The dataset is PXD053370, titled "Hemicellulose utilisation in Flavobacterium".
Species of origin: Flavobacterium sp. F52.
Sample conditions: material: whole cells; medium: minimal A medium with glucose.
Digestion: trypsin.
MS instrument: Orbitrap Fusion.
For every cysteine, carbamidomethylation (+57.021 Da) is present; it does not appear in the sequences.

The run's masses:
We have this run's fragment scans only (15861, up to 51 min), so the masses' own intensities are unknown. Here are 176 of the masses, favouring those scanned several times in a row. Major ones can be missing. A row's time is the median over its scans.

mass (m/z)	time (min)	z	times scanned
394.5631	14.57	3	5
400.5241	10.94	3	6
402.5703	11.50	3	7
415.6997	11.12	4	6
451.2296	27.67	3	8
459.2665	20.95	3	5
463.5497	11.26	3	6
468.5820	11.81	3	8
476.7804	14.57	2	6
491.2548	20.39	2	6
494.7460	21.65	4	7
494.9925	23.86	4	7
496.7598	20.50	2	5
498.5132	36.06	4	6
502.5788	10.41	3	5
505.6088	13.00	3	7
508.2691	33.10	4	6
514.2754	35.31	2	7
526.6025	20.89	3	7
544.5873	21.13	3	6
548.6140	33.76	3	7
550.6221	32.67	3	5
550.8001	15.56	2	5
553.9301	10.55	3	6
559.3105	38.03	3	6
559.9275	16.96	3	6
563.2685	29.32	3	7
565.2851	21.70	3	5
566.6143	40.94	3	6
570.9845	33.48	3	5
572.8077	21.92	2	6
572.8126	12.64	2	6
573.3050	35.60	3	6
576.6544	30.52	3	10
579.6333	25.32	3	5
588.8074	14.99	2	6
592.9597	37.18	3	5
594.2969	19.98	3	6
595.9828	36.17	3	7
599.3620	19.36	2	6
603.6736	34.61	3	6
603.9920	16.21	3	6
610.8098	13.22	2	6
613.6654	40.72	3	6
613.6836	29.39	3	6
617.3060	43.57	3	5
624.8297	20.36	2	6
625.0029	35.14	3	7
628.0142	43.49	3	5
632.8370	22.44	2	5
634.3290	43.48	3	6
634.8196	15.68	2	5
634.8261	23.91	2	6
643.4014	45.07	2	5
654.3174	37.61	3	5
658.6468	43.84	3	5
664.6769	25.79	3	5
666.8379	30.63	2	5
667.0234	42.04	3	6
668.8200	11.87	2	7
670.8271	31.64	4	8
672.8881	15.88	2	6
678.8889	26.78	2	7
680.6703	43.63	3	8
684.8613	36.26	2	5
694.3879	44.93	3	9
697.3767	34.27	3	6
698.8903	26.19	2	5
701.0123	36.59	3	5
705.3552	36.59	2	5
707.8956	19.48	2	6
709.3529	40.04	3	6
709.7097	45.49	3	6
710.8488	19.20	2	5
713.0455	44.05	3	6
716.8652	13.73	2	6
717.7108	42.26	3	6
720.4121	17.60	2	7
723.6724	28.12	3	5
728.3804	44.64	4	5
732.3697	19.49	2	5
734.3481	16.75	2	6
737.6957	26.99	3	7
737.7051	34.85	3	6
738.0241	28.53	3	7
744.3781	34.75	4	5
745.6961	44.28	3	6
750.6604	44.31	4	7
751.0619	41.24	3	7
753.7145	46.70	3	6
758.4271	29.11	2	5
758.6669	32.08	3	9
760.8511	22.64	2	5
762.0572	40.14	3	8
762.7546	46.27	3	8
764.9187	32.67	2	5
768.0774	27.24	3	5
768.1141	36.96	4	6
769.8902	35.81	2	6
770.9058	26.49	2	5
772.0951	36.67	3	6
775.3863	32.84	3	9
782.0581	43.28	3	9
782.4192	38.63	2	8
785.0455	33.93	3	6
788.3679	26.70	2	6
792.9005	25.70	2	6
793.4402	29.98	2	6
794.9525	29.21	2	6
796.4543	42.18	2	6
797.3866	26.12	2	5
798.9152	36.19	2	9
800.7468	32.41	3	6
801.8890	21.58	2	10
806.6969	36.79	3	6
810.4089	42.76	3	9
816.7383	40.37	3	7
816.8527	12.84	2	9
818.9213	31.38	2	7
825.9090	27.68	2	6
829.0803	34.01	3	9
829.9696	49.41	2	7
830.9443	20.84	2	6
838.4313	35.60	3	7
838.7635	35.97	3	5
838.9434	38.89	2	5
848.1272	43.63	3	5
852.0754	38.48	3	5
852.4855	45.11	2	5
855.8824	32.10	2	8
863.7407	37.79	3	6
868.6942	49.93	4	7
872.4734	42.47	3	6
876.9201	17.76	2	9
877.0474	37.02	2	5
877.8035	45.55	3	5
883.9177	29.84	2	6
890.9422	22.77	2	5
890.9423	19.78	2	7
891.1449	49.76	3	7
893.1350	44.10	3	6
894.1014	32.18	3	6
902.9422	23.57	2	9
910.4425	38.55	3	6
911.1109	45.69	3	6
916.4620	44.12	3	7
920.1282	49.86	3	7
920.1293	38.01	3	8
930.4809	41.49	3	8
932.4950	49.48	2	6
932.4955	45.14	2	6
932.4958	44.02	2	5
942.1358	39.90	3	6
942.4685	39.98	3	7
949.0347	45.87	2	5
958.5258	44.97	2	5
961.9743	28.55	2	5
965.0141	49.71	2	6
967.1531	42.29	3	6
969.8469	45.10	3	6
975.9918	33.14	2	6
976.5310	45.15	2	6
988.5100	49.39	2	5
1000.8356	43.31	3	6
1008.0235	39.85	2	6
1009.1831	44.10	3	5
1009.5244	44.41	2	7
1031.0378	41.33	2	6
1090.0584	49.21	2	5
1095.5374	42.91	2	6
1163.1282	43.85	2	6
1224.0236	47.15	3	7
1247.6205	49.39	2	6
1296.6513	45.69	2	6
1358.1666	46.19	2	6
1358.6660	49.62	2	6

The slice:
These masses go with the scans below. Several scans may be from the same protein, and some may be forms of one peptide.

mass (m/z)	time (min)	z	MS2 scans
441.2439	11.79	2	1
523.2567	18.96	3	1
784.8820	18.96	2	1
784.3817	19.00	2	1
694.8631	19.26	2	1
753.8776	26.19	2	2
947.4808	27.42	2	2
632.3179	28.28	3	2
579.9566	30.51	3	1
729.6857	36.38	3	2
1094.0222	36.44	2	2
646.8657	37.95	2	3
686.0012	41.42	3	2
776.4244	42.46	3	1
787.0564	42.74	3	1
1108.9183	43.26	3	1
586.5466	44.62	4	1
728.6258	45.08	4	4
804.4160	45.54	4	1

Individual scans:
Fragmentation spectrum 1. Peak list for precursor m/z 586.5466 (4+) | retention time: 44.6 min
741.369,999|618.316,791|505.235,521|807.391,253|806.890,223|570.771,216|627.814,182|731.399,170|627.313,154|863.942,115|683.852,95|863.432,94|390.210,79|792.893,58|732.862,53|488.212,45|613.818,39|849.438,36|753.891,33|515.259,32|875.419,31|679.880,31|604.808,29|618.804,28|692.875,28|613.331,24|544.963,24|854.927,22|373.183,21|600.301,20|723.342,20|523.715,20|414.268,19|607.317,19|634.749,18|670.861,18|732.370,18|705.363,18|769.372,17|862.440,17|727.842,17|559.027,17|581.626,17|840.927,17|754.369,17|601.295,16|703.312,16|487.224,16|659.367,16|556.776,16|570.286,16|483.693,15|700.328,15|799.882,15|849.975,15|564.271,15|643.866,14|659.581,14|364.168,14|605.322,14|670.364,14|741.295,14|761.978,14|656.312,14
Interpreted peaks:
- 373.18: y3-NH3+
- 390.21: y3+
- 487.22: y4-H2O+
- 488.21: y4-NH3+
- 505.24: y4+
- 515.26: b4-NH3+
- 570.77: b9++
- 600.30: y5-H2O+
- 601.30: y5-NH3+
- 618.32: y5+
- 618.80: b10-NH3++
- 627.31: b10++
- 627.81: b10++ isotope
- 683.85: b11++
- 731.40: y6+
- 732.37: b12-H2O++
- 732.86: b12-NH3++
- 741.37: b12++
- 806.89: b13++
- 807.39: b13++ isotope
- 862.44: y7+
- 863.43: b14++
- 875.42: b7+
Candidate sequences:
1. FRLDEVDHQILDMLIDNTR | 0.99
Protein: AsnC family transcriptional regulator (asnC_4, A0A1G5FPL7, Flavobacterium anhuiense)

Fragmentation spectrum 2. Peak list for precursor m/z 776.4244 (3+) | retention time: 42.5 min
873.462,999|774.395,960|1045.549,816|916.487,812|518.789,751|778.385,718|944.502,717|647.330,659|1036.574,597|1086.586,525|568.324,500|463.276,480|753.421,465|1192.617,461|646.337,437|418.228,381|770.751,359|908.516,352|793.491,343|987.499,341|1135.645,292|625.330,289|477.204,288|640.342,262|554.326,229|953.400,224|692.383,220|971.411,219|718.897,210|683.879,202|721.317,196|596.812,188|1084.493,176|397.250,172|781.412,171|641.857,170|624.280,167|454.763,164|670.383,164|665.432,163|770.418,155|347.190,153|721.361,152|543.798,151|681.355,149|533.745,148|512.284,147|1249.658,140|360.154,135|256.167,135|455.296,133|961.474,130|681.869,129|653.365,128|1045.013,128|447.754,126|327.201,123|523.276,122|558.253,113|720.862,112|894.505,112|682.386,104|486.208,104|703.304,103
Interpreted peaks:
- 256.17: b3+
- 327.20: b4+
- 347.19: y3+
- 397.25: b8++
- 418.23: y4+
- 454.76: b9++
- 455.30: b5+
- 518.79: b10++
- 523.28: y10++
- 568.32: b11++
- 596.81: y11++
- 641.86: b12++
- 646.34: y6+
- 665.43: b7+
- 681.36: int. PIQDQV
- 692.38: b13++
- 718.90: b14-H2O++
- 770.42: precursor-H2O+++
- 770.75: precursor-NH3+++
- 774.40: y7+
- 793.49: b8+
- 873.46: y8+
- 908.52: b9+
- 944.50: y9+
- 1036.57: b10+
- 1045.55: y10+
- 1135.65: b11+
- 1192.62: y11+
Candidate sequences:
1. AALAKPIQDQVFTAVQDIAEAK | 0.99
Protein: Periplasmic chaperone for outer membrane proteins Skp (SAMN02927916_0203, A0ABY0M586, Flavobacterium anhuiense)

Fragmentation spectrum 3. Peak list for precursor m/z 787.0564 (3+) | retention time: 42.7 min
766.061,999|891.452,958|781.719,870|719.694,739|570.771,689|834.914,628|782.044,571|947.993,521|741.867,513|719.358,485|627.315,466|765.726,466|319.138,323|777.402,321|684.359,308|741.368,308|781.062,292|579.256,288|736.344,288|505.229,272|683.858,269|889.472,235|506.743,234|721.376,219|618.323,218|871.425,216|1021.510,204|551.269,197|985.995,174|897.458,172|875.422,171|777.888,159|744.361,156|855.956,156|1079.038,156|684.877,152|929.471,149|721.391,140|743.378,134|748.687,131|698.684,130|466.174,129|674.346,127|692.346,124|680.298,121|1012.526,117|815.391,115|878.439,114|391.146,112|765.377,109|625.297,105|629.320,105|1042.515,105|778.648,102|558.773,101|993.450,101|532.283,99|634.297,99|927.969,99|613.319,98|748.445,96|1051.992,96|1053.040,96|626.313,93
Against scan 1, this peptide measures about 15.99 Da heavier. The peaks in common include that scan's b7+, b9++, b10++, b11++, b12++, y4+ and y5+. Moved by the same mass, divided by the ion's charge: scan 1's b14++ to 871.43, y7+ to 878.44.
Interpreted peaks:
- 505.23: y4+
- 506.74: b8++
- 532.28: b4+
- 570.77: b9++
- 618.32: y5+
- 627.32: b10++
- 674.35: y11++
- 683.86: b11++
- 684.36: b11++ isotope
- 741.37: b12++
- 741.87: b12++ isotope
- 743.38: b6-NH3+
- 765.73: precursor-CH4SO+++
- 766.06: precursor-CH4SO+++ isotope
- 781.06: precursor-H2O+++
- 871.43: b14++
- 875.42: b7+
- 878.44: y7+
- 927.97: b15++
- 993.45: y8+
- 1042.52: b17++
Candidate sequences:
1. FRLDEVDHQILDM[+15.9949]LIDNTR | 0.99
Protein: AsnC family transcriptional regulator (asnC_4, A0A1G5FPL7, Flavobacterium anhuiense)

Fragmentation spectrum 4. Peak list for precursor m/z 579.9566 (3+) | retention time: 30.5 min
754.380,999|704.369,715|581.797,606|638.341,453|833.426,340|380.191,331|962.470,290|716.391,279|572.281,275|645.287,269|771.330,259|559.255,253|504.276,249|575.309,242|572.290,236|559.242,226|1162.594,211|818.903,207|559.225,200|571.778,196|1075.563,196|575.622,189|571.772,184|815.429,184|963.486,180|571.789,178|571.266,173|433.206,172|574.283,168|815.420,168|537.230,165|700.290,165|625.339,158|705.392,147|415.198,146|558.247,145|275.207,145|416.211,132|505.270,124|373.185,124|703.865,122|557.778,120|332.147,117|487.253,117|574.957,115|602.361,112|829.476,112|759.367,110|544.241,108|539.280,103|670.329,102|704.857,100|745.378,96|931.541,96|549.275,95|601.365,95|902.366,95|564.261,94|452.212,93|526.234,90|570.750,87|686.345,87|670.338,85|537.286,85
Interpreted peaks:
- 275.21: y2+
- 332.15: b3+
- 487.25: y4-NH3+
- 504.28: y4+
- 574.28: precursor-NH3+++
- 581.80: y10++
- 638.34: y11++
- 645.29: b6-H2O+
- 703.87: y12++
- 745.38: y13-H2O++
- 754.38: y13++
- 815.43: y7-H2O+
- 818.90: y14++
- 833.43: y7+
- 962.47: y8+
- 1075.56: y9+
- 1162.59: y10+
Candidate sequences:
1. TETMISLEESINDKK | 0.99
Protein: AsnC family transcriptional regulator (asnC_4, A0A1G5FPL7, Flavobacterium anhuiense)

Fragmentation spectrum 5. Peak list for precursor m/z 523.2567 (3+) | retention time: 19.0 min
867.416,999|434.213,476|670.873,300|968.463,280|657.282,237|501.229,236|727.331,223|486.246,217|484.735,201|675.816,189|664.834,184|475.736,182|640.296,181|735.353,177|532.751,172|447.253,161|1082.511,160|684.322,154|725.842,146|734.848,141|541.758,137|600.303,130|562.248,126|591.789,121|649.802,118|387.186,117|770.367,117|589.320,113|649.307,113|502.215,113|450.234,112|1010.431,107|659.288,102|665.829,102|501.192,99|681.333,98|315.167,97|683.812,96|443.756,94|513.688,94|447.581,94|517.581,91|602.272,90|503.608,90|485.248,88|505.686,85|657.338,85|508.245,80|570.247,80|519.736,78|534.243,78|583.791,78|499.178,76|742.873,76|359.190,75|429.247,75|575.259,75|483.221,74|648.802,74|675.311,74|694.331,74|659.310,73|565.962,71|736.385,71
Interpreted peaks:
- 315.17: int. VNT
- 359.19: a4+
- 387.19: b4+
- 434.21: y7++
- 475.74: y8-H2O++
- 484.74: y8++
- 517.58: precursor-NH3+++
- 532.75: y9-H2O++
- 541.76: y9++
- 600.30: b6+
- 640.30: y11-NH3++
- 648.80: y11++
- 649.31: y11++ isotope
- 657.28: y5+
- 675.31: y12-H2O++
- 675.82: y12-NH3++
- 684.32: y12++
- 725.84: y13-H2O++
- 734.85: y13++
- 735.35: y13++ isotope
- 770.37: y6+
- 867.42: y7+
- 968.46: y8+
- 1082.51: y9+
Candidate sequences:
1. VTADVNTPLDEEHK | 0.99
Protein: TonB-dependent outer membrane receptor (NU08_0829, A0A444W2Q7, Flavobacterium anhuiense)

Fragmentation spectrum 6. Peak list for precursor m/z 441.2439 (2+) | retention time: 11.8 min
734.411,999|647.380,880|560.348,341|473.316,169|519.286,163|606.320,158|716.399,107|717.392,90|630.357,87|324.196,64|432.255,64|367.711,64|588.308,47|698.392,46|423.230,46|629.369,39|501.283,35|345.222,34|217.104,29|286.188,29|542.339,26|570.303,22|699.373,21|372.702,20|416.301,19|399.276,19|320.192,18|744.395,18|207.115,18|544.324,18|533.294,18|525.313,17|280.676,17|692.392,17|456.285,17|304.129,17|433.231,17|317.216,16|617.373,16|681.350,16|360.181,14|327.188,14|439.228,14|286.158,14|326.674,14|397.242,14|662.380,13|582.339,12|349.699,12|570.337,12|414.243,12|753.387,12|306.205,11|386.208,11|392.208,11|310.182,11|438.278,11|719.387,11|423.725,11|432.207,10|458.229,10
Interpreted peaks:
- 207.12: a2+
- 280.68: y5++
- 286.19: y2-NH3+
- 304.13: b3-H2O+
- 324.20: y6++
- 367.71: y7++
- 399.28: y3-NH3+
- 414.24: int. SGLR
- 416.30: y3+
- 456.29: y4-NH3+
- 473.32: y4+
- 542.34: y5-H2O+
- 560.35: y5+
- 629.37: y6-H2O+
- 630.36: y6-NH3+
- 647.38: y6+
- 716.40: y7-H2O+
- 717.39: y7-NH3+
- 734.41: y7+
Candidate sequences:
1. FSSSGLRK | 0.99
Protein: Glycerol-3-phosphate cytidylyltransferase (tagD, A0AAC9D322, Flavobacterium anhuiense)

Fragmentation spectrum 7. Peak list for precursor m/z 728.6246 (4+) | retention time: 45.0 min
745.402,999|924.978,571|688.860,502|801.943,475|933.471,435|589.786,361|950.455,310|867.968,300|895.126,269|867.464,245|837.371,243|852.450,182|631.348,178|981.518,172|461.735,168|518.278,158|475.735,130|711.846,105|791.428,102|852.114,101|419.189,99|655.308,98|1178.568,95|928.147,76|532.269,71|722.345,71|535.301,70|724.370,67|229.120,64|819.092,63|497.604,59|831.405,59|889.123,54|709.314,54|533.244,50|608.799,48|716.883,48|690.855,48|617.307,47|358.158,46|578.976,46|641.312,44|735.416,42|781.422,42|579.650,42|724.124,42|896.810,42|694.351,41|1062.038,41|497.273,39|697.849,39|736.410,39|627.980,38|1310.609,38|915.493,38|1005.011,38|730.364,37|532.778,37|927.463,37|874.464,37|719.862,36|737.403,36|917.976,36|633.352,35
Interpreted peaks:
- 229.12: b2+
- 358.16: b3+
- 419.19: b7++
- 475.74: b8++
- 497.27: y13+++
- 497.60: y13+++ isotope
- 532.27: b9++
- 589.79: b10++
- 631.35: y11++
- 655.31: b11++
- 688.86: y12++
- 709.31: b6+
- 711.85: b12++
- 724.12: precursor-H2O++++
- 724.37: precursor-NH3++++
- 745.40: y13++
- 791.43: y7+
- 801.94: y14++
- 819.09: y21+++
- 837.37: b7+
- 852.11: y22+++
- 852.45: y22+++ isotope
- 867.46: y15++
- 867.97: y15++ isotope
- 895.13: y23+++
- 924.98: y16++
- 933.47: y24+++
- 950.46: b8+
- 981.52: y17++
- 1178.57: b10+
Candidate sequences:
1. LDEVDHQILDMLIDNTRVPFTDIAK | 0.99
Protein: AsnC family transcriptional regulator (asnC_4, A0A1G5FPL7, Flavobacterium anhuiense)

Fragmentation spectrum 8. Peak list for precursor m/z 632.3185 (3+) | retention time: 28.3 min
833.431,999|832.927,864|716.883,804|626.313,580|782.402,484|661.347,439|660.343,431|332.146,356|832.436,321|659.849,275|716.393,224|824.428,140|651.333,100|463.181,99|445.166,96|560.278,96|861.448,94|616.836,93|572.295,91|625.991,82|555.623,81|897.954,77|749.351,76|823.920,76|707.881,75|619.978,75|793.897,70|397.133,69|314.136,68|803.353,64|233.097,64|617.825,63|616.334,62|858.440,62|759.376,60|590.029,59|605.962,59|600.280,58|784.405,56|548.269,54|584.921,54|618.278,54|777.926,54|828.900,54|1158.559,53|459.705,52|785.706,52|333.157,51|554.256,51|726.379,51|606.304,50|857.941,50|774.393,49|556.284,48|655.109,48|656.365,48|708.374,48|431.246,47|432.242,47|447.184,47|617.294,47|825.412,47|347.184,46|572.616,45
Relative to scan 4, the neutral mass is about 157.09 Da heavier. Shared peaks include that scan's b3+. Shifted by that mass, divided by the ion's charge: scan 4's y10++ to 660.34 (y11++ here), y11++ to 716.88 (y12++ here), y12++ to 782.40 (y13++ here), y13++ to 832.93 (y14++ here).
Interpreted peaks:
- 314.14: b3-H2O+
- 332.15: b3+
- 431.25: y7++
- 463.18: b4+
- 555.62: y14+++
- 560.28: y9++
- 616.84: y10++
- 626.31: precursor-H2O+++
- 651.33: y11-H2O++
- 660.34: y11++
- 707.88: y12-H2O++
- 708.37: y12-NH3++
- 716.88: y12++
- 782.40: y13++
- 823.92: y14-H2O++
- 824.43: y14-NH3++
- 832.93: y14++
- 833.43: y14++ isotope
Candidate sequences:
1. TETMISLEESIN[+0.9840]DKKR | 0.80
2. another sequence or form | 0.20
Protein: AsnC family transcriptional regulator (asnC_4, A0A1G5FPL7, Flavobacterium anhuiense), if the peptide is right

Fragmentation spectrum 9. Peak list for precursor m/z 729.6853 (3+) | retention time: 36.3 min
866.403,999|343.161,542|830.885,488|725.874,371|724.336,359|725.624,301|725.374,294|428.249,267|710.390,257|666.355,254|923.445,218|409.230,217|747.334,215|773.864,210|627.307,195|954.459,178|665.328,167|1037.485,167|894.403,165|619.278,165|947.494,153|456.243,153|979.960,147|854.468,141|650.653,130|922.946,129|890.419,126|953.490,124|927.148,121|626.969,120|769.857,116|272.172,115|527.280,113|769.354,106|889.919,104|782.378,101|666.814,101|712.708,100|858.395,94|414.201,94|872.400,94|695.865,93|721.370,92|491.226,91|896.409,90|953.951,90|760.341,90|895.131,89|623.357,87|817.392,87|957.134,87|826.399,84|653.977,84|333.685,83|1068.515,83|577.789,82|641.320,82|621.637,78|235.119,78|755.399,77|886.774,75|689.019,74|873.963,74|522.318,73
Interpreted peaks:
- 235.12: int. HP
- 272.17: y2+
- 343.16: b3+
- 409.23: y3+
- 428.25: a4+
- 456.24: b4+
- 522.32: y4+
- 527.28: b5+
- 623.36: y5+
- 641.32: b6+
- 666.81: y11++
- 710.39: y6+
- 724.34: y12++
- 773.86: y13++
- 830.89: y14++
- 866.40: y15++
- 922.95: y16++
- 923.45: y16++ isotope
- 953.49: y8+
- 979.96: y17++
- 1037.49: y18++
- 1068.52: y9+
Candidate sequences:
1. LDNIANVDTYDGWSTIHPR | 0.99
Protein: TonB-dependent outer membrane receptor (NU08_0829, A0A444W2Q7, Flavobacterium anhuiense)

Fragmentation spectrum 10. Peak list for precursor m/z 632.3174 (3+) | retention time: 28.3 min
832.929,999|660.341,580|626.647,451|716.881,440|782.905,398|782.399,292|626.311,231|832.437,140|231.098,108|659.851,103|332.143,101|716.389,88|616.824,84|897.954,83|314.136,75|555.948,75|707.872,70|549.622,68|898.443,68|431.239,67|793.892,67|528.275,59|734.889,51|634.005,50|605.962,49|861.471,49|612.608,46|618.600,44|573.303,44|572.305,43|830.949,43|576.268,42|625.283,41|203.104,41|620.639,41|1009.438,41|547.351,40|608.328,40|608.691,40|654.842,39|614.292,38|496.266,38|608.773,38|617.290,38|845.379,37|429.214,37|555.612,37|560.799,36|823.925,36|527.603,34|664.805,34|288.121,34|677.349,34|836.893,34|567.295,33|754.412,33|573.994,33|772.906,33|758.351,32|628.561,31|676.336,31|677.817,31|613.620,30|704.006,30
Against scan 4, the neutral mass is about 157.08 Da heavier. Shared peaks include that scan's b3+. Shifted by that mass, divided by the ion's charge: scan 4's y10++ to 660.34 (y11++ here), y11++ to 716.88 (y12++ here), y12++ to 782.40 (y13++ here), y13++ to 832.93 (y14++ here).
Interpreted peaks:
- 203.10: a2+
- 231.10: b2+
- 314.14: b3-H2O+
- 332.14: b3+
- 431.24: y7++
- 576.27: b5+
- 616.82: y10++
- 626.31: precursor-H2O+++
- 626.65: precursor-NH3+++
- 660.34: y11++
- 707.87: y12-H2O++
- 716.88: y12++
- 782.40: y13++
- 782.91: y13++ isotope
- 823.93: y14-H2O++
- 832.93: y14++
- 861.47: y7+
Candidate sequences:
1. TETMISLEESIN[+0.9840]DKKR | 0.80
2. another sequence or form | 0.20
Protein: AsnC family transcriptional regulator (asnC_4, A0A1G5FPL7, Flavobacterium anhuiense), if the peptide is right

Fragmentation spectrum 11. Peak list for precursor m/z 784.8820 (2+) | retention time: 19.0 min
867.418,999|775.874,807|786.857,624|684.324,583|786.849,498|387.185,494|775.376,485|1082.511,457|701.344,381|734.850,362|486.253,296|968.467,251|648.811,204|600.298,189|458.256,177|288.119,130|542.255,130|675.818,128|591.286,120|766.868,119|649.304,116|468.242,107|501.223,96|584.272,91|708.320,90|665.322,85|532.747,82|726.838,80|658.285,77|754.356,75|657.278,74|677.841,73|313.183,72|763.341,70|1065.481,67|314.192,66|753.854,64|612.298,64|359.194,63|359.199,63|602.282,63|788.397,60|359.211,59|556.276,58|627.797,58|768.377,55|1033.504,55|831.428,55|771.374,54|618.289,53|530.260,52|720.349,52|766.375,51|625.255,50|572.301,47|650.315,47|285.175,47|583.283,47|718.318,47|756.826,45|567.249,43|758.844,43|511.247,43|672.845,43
Interpreted peaks:
- 288.12: int. TAD
- 359.19: a4+
- 387.19: b4+
- 458.26: a5+
- 468.24: b5-H2O+
- 486.25: b5+
- 532.75: y9-H2O++
- 542.26: y4+
- 572.30: a6+
- 591.29: y10++
- 600.30: b6+
- 648.81: y11++
- 657.28: y5+
- 658.29: y5+ isotope
- 675.82: y12-NH3++
- 684.32: y12++
- 701.34: b7+
- 734.85: y13++
- 775.38: precursor-H2O++
- 775.87: precursor-NH3++
- 867.42: y7+
- 968.47: y8+
- 1065.48: y9-NH3+
- 1082.51: y9+
Candidate sequences:
1. VTADVNTPLDEEHK with an M+1 precursor | 0.99
Protein: TonB-dependent outer membrane receptor (NU08_0829, A0A444W2Q7, Flavobacterium anhuiense)

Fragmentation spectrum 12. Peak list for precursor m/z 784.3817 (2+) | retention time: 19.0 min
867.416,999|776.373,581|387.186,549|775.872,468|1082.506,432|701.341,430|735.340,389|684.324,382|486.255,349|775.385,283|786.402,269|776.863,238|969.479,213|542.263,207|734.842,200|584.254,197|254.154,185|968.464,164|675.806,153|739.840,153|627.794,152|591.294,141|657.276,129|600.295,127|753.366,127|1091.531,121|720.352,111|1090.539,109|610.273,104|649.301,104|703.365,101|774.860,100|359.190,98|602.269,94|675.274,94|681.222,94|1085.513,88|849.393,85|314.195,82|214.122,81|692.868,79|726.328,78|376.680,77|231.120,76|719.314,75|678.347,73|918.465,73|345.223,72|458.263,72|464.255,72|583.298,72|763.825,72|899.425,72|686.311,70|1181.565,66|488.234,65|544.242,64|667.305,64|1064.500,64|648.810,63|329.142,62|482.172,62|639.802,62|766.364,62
The same neutral mass as scan 5, at another charge and at about the same time. Shared peaks include scan 5's b6+, y5+, y7+, y8+, y9+, y11++, y12++ and y13++.
Interpreted peaks:
- 254.15: b3-H2O+
- 329.14: int. DVN
- 359.19: a4+
- 387.19: b4+
- 458.26: a5+
- 486.26: b5+
- 542.26: y4+
- 584.25: int. PLDEE
- 591.29: y10++
- 600.30: b6+
- 639.80: y11-H2O++
- 648.81: y11++
- 657.28: y5+
- 675.81: y12-NH3++
- 684.32: y12++
- 701.34: b7+
- 726.33: y13-NH3++
- 734.84: y13++
- 775.39: precursor-H2O++
- 775.87: precursor-NH3++
- 776.37: precursor-NH3++ isotope
- 867.42: y7+
- 968.46: y8+
- 1064.50: y9-H2O+
- 1082.51: y9+
- 1181.57: y10+
Candidate sequences:
1. VTADVNTPLDEEHK | 0.99
Protein: TonB-dependent outer membrane receptor (NU08_0829, A0A444W2Q7, Flavobacterium anhuiense)

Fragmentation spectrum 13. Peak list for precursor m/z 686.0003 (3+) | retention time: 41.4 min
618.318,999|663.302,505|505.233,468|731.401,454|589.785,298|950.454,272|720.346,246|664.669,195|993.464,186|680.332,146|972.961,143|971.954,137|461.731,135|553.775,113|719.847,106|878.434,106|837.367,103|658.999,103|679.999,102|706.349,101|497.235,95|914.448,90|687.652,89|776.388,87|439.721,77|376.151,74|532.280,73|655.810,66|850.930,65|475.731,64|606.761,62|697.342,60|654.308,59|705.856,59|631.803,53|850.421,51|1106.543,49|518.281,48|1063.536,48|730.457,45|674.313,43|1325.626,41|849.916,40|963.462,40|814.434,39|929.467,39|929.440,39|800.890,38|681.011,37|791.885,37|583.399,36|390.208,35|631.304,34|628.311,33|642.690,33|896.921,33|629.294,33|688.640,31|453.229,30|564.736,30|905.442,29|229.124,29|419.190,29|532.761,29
Compared with scan 3, this peptide measures about 303.17 Da lighter. Recurring here: scan 3's y4+, y5+, y7+ and y8+. Shifted by that mass, divided by the ion's charge: that scan's b9++ to 419.19 (b7++ here), b10++ to 475.73 (b8++ here), b12++ to 589.79 (b10++ here), b14++ to 719.85 (b12++ here), b15++ to 776.39 (b13++ here).
Interpreted peaks:
- 376.15: int. LDM[+15.9949]
- 390.21: y3+
- 419.19: b7++
- 439.72: y7++
- 475.73: b8++
- 497.24: y8++
- 505.23: y4+
- 553.78: y9++
- 589.79: b10++
- 618.32: y5+
- 663.30: b11++
- 664.67: precursor-CH4SO+++
- 680.00: precursor-H2O+++
- 680.33: precursor-NH3+++
- 719.85: b12++
- 731.40: y6+
- 776.39: b13++
- 791.89: y13-NH3++
- 814.43: y7-CH4SO+
- 837.37: b7+
- 849.92: y14++
- 850.42: y14++ isotope
- 850.93: y14++ 2nd isotope
- 878.43: y7+
- 905.44: y15-H2O++
- 914.45: y15++
- 929.47: y8-CH4SO+
- 950.45: b8+
- 971.95: y16++
- 993.46: y8+
- 1063.54: b9+
- 1106.54: y9+
Candidate sequences:
1. LDEVDHQILDM[+15.9949]LIDNTR | 0.99
Protein: AsnC family transcriptional regulator (asnC_4, A0A1G5FPL7, Flavobacterium anhuiense)

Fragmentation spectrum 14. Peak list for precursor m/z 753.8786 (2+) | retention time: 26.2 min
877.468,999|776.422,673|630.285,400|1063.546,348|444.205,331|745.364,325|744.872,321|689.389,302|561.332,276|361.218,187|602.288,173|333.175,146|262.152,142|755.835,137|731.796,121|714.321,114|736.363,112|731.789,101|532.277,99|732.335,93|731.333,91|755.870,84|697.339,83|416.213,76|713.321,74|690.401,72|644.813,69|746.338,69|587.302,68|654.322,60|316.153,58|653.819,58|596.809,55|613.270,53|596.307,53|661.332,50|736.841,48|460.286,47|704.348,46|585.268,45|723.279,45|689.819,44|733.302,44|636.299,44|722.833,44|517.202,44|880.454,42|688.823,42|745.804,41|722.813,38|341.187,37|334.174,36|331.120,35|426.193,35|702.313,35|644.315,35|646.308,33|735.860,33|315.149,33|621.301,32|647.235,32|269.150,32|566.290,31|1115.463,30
Interpreted peaks:
- 262.15: y2+
- 361.22: y3+
- 416.21: a4+
- 426.19: b4-H2O+
- 444.21: b4+
- 460.29: y4+
- 517.20: int. SDQW
- 532.28: y9++
- 561.33: y5+
- 587.30: y10-H2O++
- 596.31: y10++
- 596.81: y10++ isotope
- 602.29: a5+
- 630.29: b5+
- 644.81: y11-H2O++
- 653.82: y11++
- 654.32: y11++ isotope
- 688.82: y12-NH3++
- 689.39: y6+
- 697.34: y12++
- 713.32: b6-H2O+
- 731.33: b6+
- 744.87: precursor-H2O++
- 745.36: precursor-NH3++
- 776.42: y7+
- 877.47: y8+
- 1063.55: y9+
Candidate sequences:
1. ISDQWTSQTVVSR | 0.99
Protein: TonB-dependent outer membrane receptor (NU08_0829, A0A444W2Q7, Flavobacterium anhuiense)

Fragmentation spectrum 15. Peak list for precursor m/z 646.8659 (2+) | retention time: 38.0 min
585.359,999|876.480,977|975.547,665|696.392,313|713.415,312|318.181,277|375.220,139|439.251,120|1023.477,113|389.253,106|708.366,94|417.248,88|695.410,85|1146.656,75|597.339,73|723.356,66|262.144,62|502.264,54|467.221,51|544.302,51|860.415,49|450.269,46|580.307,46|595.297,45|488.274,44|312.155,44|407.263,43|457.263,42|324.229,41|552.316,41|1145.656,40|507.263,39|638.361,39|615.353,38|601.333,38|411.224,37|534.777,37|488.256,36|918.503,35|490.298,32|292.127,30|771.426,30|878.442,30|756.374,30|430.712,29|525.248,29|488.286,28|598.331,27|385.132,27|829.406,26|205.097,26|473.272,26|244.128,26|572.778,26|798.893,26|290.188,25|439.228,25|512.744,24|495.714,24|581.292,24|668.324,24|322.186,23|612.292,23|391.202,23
Interpreted peaks:
- 205.10: b2+
- 244.13: y2-H2O+
- 262.14: y2+
- 290.19: a3+
- 292.13: int. YQ
- 318.18: b3+
- 324.23: int. PII
- 375.22: y3+
- 389.25: a4+
- 417.25: b4+
- 439.25: int. PIID
- 488.27: y8++
- 502.26: int. YQPI
- 552.32: a5+
- 580.31: b5+
- 585.36: y5+
- 638.36: precursor-NH3++
- 695.41: y6-H2O+
- 696.39: y6-NH3+
- 708.37: b6+
- 713.42: y6+
- 876.48: y7+
- 918.50: b8+
- 975.55: y8+
- 1145.66: y10+
Candidate sequences:
1. FGLVYQPIIDK | 0.99
Protein: TonB-dependent outer membrane receptor (NU08_0829, A0A444W2Q7, Flavobacterium anhuiense)

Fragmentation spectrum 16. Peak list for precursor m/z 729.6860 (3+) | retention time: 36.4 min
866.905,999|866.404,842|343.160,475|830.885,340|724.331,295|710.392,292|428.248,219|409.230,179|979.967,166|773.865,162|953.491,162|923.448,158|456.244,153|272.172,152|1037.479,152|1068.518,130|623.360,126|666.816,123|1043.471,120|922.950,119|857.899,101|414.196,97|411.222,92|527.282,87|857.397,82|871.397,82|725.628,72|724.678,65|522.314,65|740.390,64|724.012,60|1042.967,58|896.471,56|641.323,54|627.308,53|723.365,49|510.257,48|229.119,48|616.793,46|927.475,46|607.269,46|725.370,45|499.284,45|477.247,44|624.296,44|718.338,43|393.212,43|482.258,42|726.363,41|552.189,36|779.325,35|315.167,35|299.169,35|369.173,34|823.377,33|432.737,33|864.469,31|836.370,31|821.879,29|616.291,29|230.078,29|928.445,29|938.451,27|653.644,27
The same precursor as scan 9 and at about the same time. Shared peaks include that scan's y11++, y12++, y13++, y14++, y15++, y16++, y17++ and y18++.
Interpreted peaks:
- 229.12: b2+
- 230.08: int. DN
- 272.17: y2+
- 299.17: int. NIA
- 315.17: a3+
- 343.16: b3+
- 409.23: y3+
- 414.20: int. DNIA
- 428.25: a4+
- 456.24: b4+
- 477.25: y8++
- 499.28: a5+
- 510.26: b5-NH3+
- 522.31: y4+
- 527.28: b5+
- 616.29: y10++
- 623.36: y5+
- 624.30: b6-NH3+
- 641.32: b6+
- 653.64: y17+++
- 666.82: y11++
- 710.39: y6+
- 723.37: b7-NH3+
- 724.01: precursor-NH3+++
- 724.33: y12++
- 740.39: b7+
- 773.87: y13++
- 821.88: y14-H2O++
- 830.89: y14++
- 857.40: y15-H2O++
- 857.90: y15-NH3++
- 866.40: y15++
- 866.91: y15++ isotope
- 896.47: y7+
- 922.95: y16++
- 923.45: y16++ isotope
- 938.45: b9-H2O+
- 953.49: y8+
- 979.97: y17++
- 1037.48: y18++
- 1068.52: y9+
Candidate sequences:
1. LDNIANVDTYDGWSTIHPR | 0.99
Protein: TonB-dependent outer membrane receptor (NU08_0829, A0A444W2Q7, Flavobacterium anhuiense)

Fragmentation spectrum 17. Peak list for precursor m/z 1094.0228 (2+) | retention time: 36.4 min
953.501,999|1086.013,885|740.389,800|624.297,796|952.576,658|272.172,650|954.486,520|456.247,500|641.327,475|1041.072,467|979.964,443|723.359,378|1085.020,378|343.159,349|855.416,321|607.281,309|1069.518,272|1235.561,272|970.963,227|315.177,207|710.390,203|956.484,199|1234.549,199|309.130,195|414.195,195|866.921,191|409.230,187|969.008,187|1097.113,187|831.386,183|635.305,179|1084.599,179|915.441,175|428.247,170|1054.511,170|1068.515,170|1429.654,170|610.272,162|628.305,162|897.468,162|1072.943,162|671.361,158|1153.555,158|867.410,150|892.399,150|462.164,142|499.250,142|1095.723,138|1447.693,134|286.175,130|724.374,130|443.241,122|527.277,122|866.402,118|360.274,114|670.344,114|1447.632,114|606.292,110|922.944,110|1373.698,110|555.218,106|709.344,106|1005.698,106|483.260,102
The same neutral mass as scan 9, at another charge and at about the same time. Shared peaks include scan 9's b6+, y2+, y3+, y6+, y9+, y15++, y16++ and y17++.
Interpreted peaks:
- 272.17: y2+
- 343.16: b3+
- 409.23: y3+
- 414.20: int. DNIA
- 428.25: a4+
- 456.25: b4+
- 527.28: b5+
- 607.28: y10-H2O++
- 624.30: b6-NH3+
- 641.33: b6+
- 710.39: y6+
- 723.36: b7-NH3+
- 740.39: b7+
- 855.42: b8+
- 866.40: y15++
- 922.94: y16++
- 970.96: y17-H2O++
- 979.96: y17++
- 1068.52: y9+
- 1085.02: precursor-H2O++
- 1234.55: b11+
- 1235.56: b11+ isotope
Candidate sequences:
1. LDNIANVDTYDGWSTIHPR | 0.99
Protein: TonB-dependent outer membrane receptor (NU08_0829, A0A444W2Q7, Flavobacterium anhuiense)

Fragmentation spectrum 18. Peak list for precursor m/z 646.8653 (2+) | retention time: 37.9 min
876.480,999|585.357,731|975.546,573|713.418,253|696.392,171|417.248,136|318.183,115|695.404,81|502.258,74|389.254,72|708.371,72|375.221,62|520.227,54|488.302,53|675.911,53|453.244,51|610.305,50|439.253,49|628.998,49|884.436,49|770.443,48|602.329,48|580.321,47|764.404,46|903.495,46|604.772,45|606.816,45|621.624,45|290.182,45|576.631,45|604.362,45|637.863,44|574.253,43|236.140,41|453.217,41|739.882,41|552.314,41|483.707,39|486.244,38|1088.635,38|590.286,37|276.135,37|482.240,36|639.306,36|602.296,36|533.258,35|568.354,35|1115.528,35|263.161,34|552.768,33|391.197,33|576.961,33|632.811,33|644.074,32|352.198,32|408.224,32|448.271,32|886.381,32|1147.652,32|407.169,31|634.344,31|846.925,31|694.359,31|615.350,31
The same precursor as scan 15 and at about the same time. Shared peaks include that scan's b4+, b5+, b6+, y3+, y5+, y6+, y7+ and y8+.
Interpreted peaks:
- 290.18: a3+
- 318.18: b3+
- 375.22: y3+
- 389.25: a4+
- 391.20: int. VYQ
- 417.25: b4+
- 439.25: int. PIID
- 488.30: y4+
- 552.31: a5+
- 580.32: b5+
- 585.36: y5+
- 637.86: precursor-H2O++
- 695.40: y6-H2O+
- 696.39: y6-NH3+
- 708.37: b6+
- 713.42: y6+
- 876.48: y7+
- 975.55: y8+
- 1088.64: y9+
Candidate sequences:
1. FGLVYQPIIDK | 0.99
Protein: TonB-dependent outer membrane receptor (NU08_0829, A0A444W2Q7, Flavobacterium anhuiense)

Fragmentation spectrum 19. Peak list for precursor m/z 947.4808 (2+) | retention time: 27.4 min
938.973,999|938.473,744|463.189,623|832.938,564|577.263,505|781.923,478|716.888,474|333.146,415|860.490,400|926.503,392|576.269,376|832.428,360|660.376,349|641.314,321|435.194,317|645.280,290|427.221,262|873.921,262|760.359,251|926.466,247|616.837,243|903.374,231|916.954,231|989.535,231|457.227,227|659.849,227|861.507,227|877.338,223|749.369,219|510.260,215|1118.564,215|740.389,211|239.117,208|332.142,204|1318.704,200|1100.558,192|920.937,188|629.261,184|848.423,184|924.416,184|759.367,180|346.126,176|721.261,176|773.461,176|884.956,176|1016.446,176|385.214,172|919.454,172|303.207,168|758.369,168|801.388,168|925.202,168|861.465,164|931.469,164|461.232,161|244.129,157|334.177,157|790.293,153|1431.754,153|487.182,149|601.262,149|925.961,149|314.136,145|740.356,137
Relative to scan 4, this peptide measures about 156.10 Da heavier. Recurring here: scan 4's b3+. Shifted by that mass, divided by the ion's charge: that scan's y4+ to 660.38 (y5+ here), y7+ to 989.54 (y8+ here), y8+ to 1118.56 (y9+ here), y10+ to 1318.70 (y11+ here), y10++ to 659.85 (y11++ here).
Interpreted peaks:
- 314.14: b3-H2O+
- 332.14: b3+
- 463.19: b4+
- 576.27: b5+
- 645.28: b6-H2O+
- 659.85: y11++
- 660.38: y5+
- 758.37: b7-H2O+
- 773.46: y6+
- 781.92: y13++
- 832.43: y14++
- 860.49: y7+
- 938.47: precursor-H2O++
- 938.97: precursor-NH3++
- 989.54: y8+
- 1016.45: b9-H2O+
- 1100.56: y9-H2O+
- 1118.56: y9+
- 1318.70: y11+
- 1431.75: y12+
Candidate sequences:
1. TETMISLEESINDKKR | 0.99
Protein: AsnC family transcriptional regulator (asnC_4, A0A1G5FPL7, Flavobacterium anhuiense)

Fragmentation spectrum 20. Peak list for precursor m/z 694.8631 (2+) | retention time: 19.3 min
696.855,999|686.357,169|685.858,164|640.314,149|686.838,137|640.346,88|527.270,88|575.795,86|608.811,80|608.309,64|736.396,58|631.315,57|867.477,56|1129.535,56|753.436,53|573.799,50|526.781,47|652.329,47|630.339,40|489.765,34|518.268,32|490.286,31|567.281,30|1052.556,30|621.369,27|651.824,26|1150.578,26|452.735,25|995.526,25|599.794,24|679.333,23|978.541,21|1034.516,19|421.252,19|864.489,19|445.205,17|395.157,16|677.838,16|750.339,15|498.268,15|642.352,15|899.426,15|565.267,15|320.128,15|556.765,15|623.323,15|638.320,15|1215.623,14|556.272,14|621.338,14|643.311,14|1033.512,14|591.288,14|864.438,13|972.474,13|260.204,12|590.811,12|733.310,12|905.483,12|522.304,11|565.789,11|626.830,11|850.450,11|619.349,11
Interpreted peaks:
- 452.74: y7++
- 490.29: y4+
- 556.27: b9-H2O++
- 556.77: b9-NH3++
- 565.27: b9++
- 573.80: y9++
- 621.34: y10-H2O++
- 630.34: y10++
- 685.86: precursor-H2O++
- 686.36: precursor-NH3++
- 899.43: b7+
- 1033.51: y8+
- 1129.54: b9+
Candidate sequences:
1. ELIEERETEIK | 0.98
Protein: Periplasmic chaperone for outer membrane proteins Skp (SAMN02927916_0203, A0ABY0M586, Flavobacterium anhuiense)
Likely interfering peptide: SSYGQNLLQHSR (2+, m/z 695.34): y5+ 640.35, b7+ 750.34, y6+ 753.44, y7+ 867.48, y8+ 995.53, y9+ 1052.56

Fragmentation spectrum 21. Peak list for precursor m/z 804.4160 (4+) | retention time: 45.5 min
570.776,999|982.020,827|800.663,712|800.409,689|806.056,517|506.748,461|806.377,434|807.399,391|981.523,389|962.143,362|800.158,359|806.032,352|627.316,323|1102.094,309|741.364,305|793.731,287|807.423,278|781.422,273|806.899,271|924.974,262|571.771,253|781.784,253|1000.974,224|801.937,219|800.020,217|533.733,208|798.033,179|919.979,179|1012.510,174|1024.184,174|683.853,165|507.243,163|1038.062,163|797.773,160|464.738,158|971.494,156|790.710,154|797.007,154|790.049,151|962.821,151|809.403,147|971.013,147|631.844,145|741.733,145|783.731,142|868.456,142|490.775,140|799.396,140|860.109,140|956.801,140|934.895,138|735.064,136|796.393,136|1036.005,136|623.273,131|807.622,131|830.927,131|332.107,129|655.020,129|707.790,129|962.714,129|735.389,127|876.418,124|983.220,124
Relative to scan 7, the neutral mass is about 303.17 Da heavier. Shared peaks include scan 7's y14++, y16++ and y17++. Moved by the same mass, divided by the ion's charge: that scan's b7++ to 570.78 (b9++ here), b8++ to 627.32 (b10++ here), b9++ to 683.85 (b11++ here), b10++ to 741.36 (b12++ here), b11++ to 806.90 (b13++ here).
Interpreted peaks:
- 506.75: b8++
- 570.78: b9++
- 627.32: b10++
- 683.85: b11++
- 735.06: y19+++
- 741.36: b12++
- 800.16: precursor-NH3++++
- 800.41: precursor-NH3++++ isotope
- 800.66: precursor-NH3++++ 2nd isotope
- 801.94: y14++
- 806.90: b13++
- 807.40: b13++ isotope
- 919.98: b15++
- 924.97: y16++
- 962.14: b24+++
- 981.52: y17++
- 982.02: y17++ isotope
- 1038.06: y18++
- 1102.09: y19++
Candidate sequences:
1. FRLDEVDHQILDMLIDNTRVPFTDIAK | 0.90
Protein: AsnC family transcriptional regulator (asnC_4, A0A1G5FPL7, Flavobacterium anhuiense)

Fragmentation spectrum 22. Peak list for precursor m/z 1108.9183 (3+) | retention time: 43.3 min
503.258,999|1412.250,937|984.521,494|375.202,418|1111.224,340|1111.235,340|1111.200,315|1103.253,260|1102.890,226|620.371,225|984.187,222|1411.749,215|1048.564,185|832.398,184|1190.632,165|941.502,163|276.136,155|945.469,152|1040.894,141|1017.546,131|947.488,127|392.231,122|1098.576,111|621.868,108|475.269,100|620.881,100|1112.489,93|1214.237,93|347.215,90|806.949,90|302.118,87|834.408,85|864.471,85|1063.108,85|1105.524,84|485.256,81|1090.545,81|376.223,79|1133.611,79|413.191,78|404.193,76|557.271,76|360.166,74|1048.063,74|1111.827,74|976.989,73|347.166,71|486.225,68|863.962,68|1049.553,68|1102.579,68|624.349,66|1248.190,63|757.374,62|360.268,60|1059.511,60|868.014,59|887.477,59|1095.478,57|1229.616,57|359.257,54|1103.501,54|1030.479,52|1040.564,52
Interpreted peaks:
- 276.14: b3+
- 375.20: b4+
- 485.26: b5-H2O+
- 486.23: b5-NH3+
- 503.26: b5+
- 557.27: int. PTMIN
- 620.37: y11++
- 832.40: b8+
- 863.96: y16++
- 864.47: y16++ isotope
- 945.47: b9+
- 1048.06: y20++
- 1048.56: y20++ isotope
- 1059.51: b10+
- 1102.58: precursor-H2O+++
- 1229.62: b12+
Candidate sequences:
1. GFAVQPTMINGLPGLTN[+0.9840]GSLDPANIDKIEVIK with an M+1 precursor | 0.60
2. another sequence or form | 0.40
Protein: TonB-dependent outer membrane receptor (NU08_0829, A0A444W2Q7, Flavobacterium anhuiense), if the peptide is right

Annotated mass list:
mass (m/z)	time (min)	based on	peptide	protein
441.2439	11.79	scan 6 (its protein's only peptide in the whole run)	FSSSGLRK	tagD (rests on one peptide)
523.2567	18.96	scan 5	VTADVNTPLDEEHK	TonB-dependent outer membrane receptor (A0A444W2Q7)
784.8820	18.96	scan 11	VTADVNTPLDEEHK with an M+1 precursor	TonB-dependent outer membrane receptor (A0A444W2Q7)
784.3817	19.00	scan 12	VTADVNTPLDEEHK	TonB-dependent outer membrane receptor (A0A444W2Q7)
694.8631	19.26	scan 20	ELIEERETEIK	Periplasmic chaperone for outer membrane proteins Skp (A0ABY0M586)
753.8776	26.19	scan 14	ISDQWTSQTVVSR	TonB-dependent outer membrane receptor (A0A444W2Q7)
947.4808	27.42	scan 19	TETMISLEESINDKKR	AsnC family transcriptional regulator (A0A1G5FPL7)
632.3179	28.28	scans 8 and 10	TETMISLEESIN[+0.9840]DKKR (uncertain)	AsnC family transcriptional regulator (A0A1G5FPL7), if the peptide is right
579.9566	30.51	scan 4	TETMISLEESINDKK	AsnC family transcriptional regulator (A0A1G5FPL7)
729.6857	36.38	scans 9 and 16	LDNIANVDTYDGWSTIHPR	TonB-dependent outer membrane receptor (A0A444W2Q7)
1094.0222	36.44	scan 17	LDNIANVDTYDGWSTIHPR	TonB-dependent outer membrane receptor (A0A444W2Q7)
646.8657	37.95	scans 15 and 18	FGLVYQPIIDK	TonB-dependent outer membrane receptor (A0A444W2Q7)
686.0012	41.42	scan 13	LDEVDHQILDM[+15.9949]LIDNTR	AsnC family transcriptional regulator (A0A1G5FPL7)
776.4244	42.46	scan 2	AALAKPIQDQVFTAVQDIAEAK	Periplasmic chaperone for outer membrane proteins Skp (A0ABY0M586)
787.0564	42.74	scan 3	FRLDEVDHQILDM[+15.9949]LIDNTR	AsnC family transcriptional regulator (A0A1G5FPL7)
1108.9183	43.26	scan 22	GFAVQPTMINGLPGLTN[+0.9840]GSLDPANIDKIEVIK with an M+1 precursor (uncertain)	TonB-dependent outer membrane receptor (A0A444W2Q7), if the peptide is right
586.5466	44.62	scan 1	FRLDEVDHQILDMLIDNTR	AsnC family transcriptional regulator (A0A1G5FPL7)
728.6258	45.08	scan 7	LDEVDHQILDMLIDNTRVPFTDIAK	AsnC family transcriptional regulator (A0A1G5FPL7)
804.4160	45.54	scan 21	FRLDEVDHQILDMLIDNTRVPFTDIAK	AsnC family transcriptional regulator (A0A1G5FPL7)

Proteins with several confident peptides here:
- Scans 1, 3, 4, 7, 13, 19 and 21: 6 peptides of AsnC family transcriptional regulator (asnC_4, A0A1G5FPL7, Flavobacterium anhuiense). These scans cover residues 4-30 and 135-150 of its 159 residues. Scans 8 and 10 may belong here too.
- Scans 2 and 20: 2 peptides of Periplasmic chaperone for outer membrane proteins Skp (SAMN02927916_0203, A0ABY0M586, Flavobacterium anhuiense). These scans cover residues 84-94 and 119-140 of its 343 residues.
- Scans 5, 9, 11, 12, 14, 15, 16, 17 and 18: 4 peptides of TonB-dependent outer membrane receptor (NU08_0829, A0A444W2Q7, Flavobacterium anhuiense). These scans cover residues 269-282, 385-397, 585-595 and 798-816 of its 829 residues. Scan 22 may belong here too.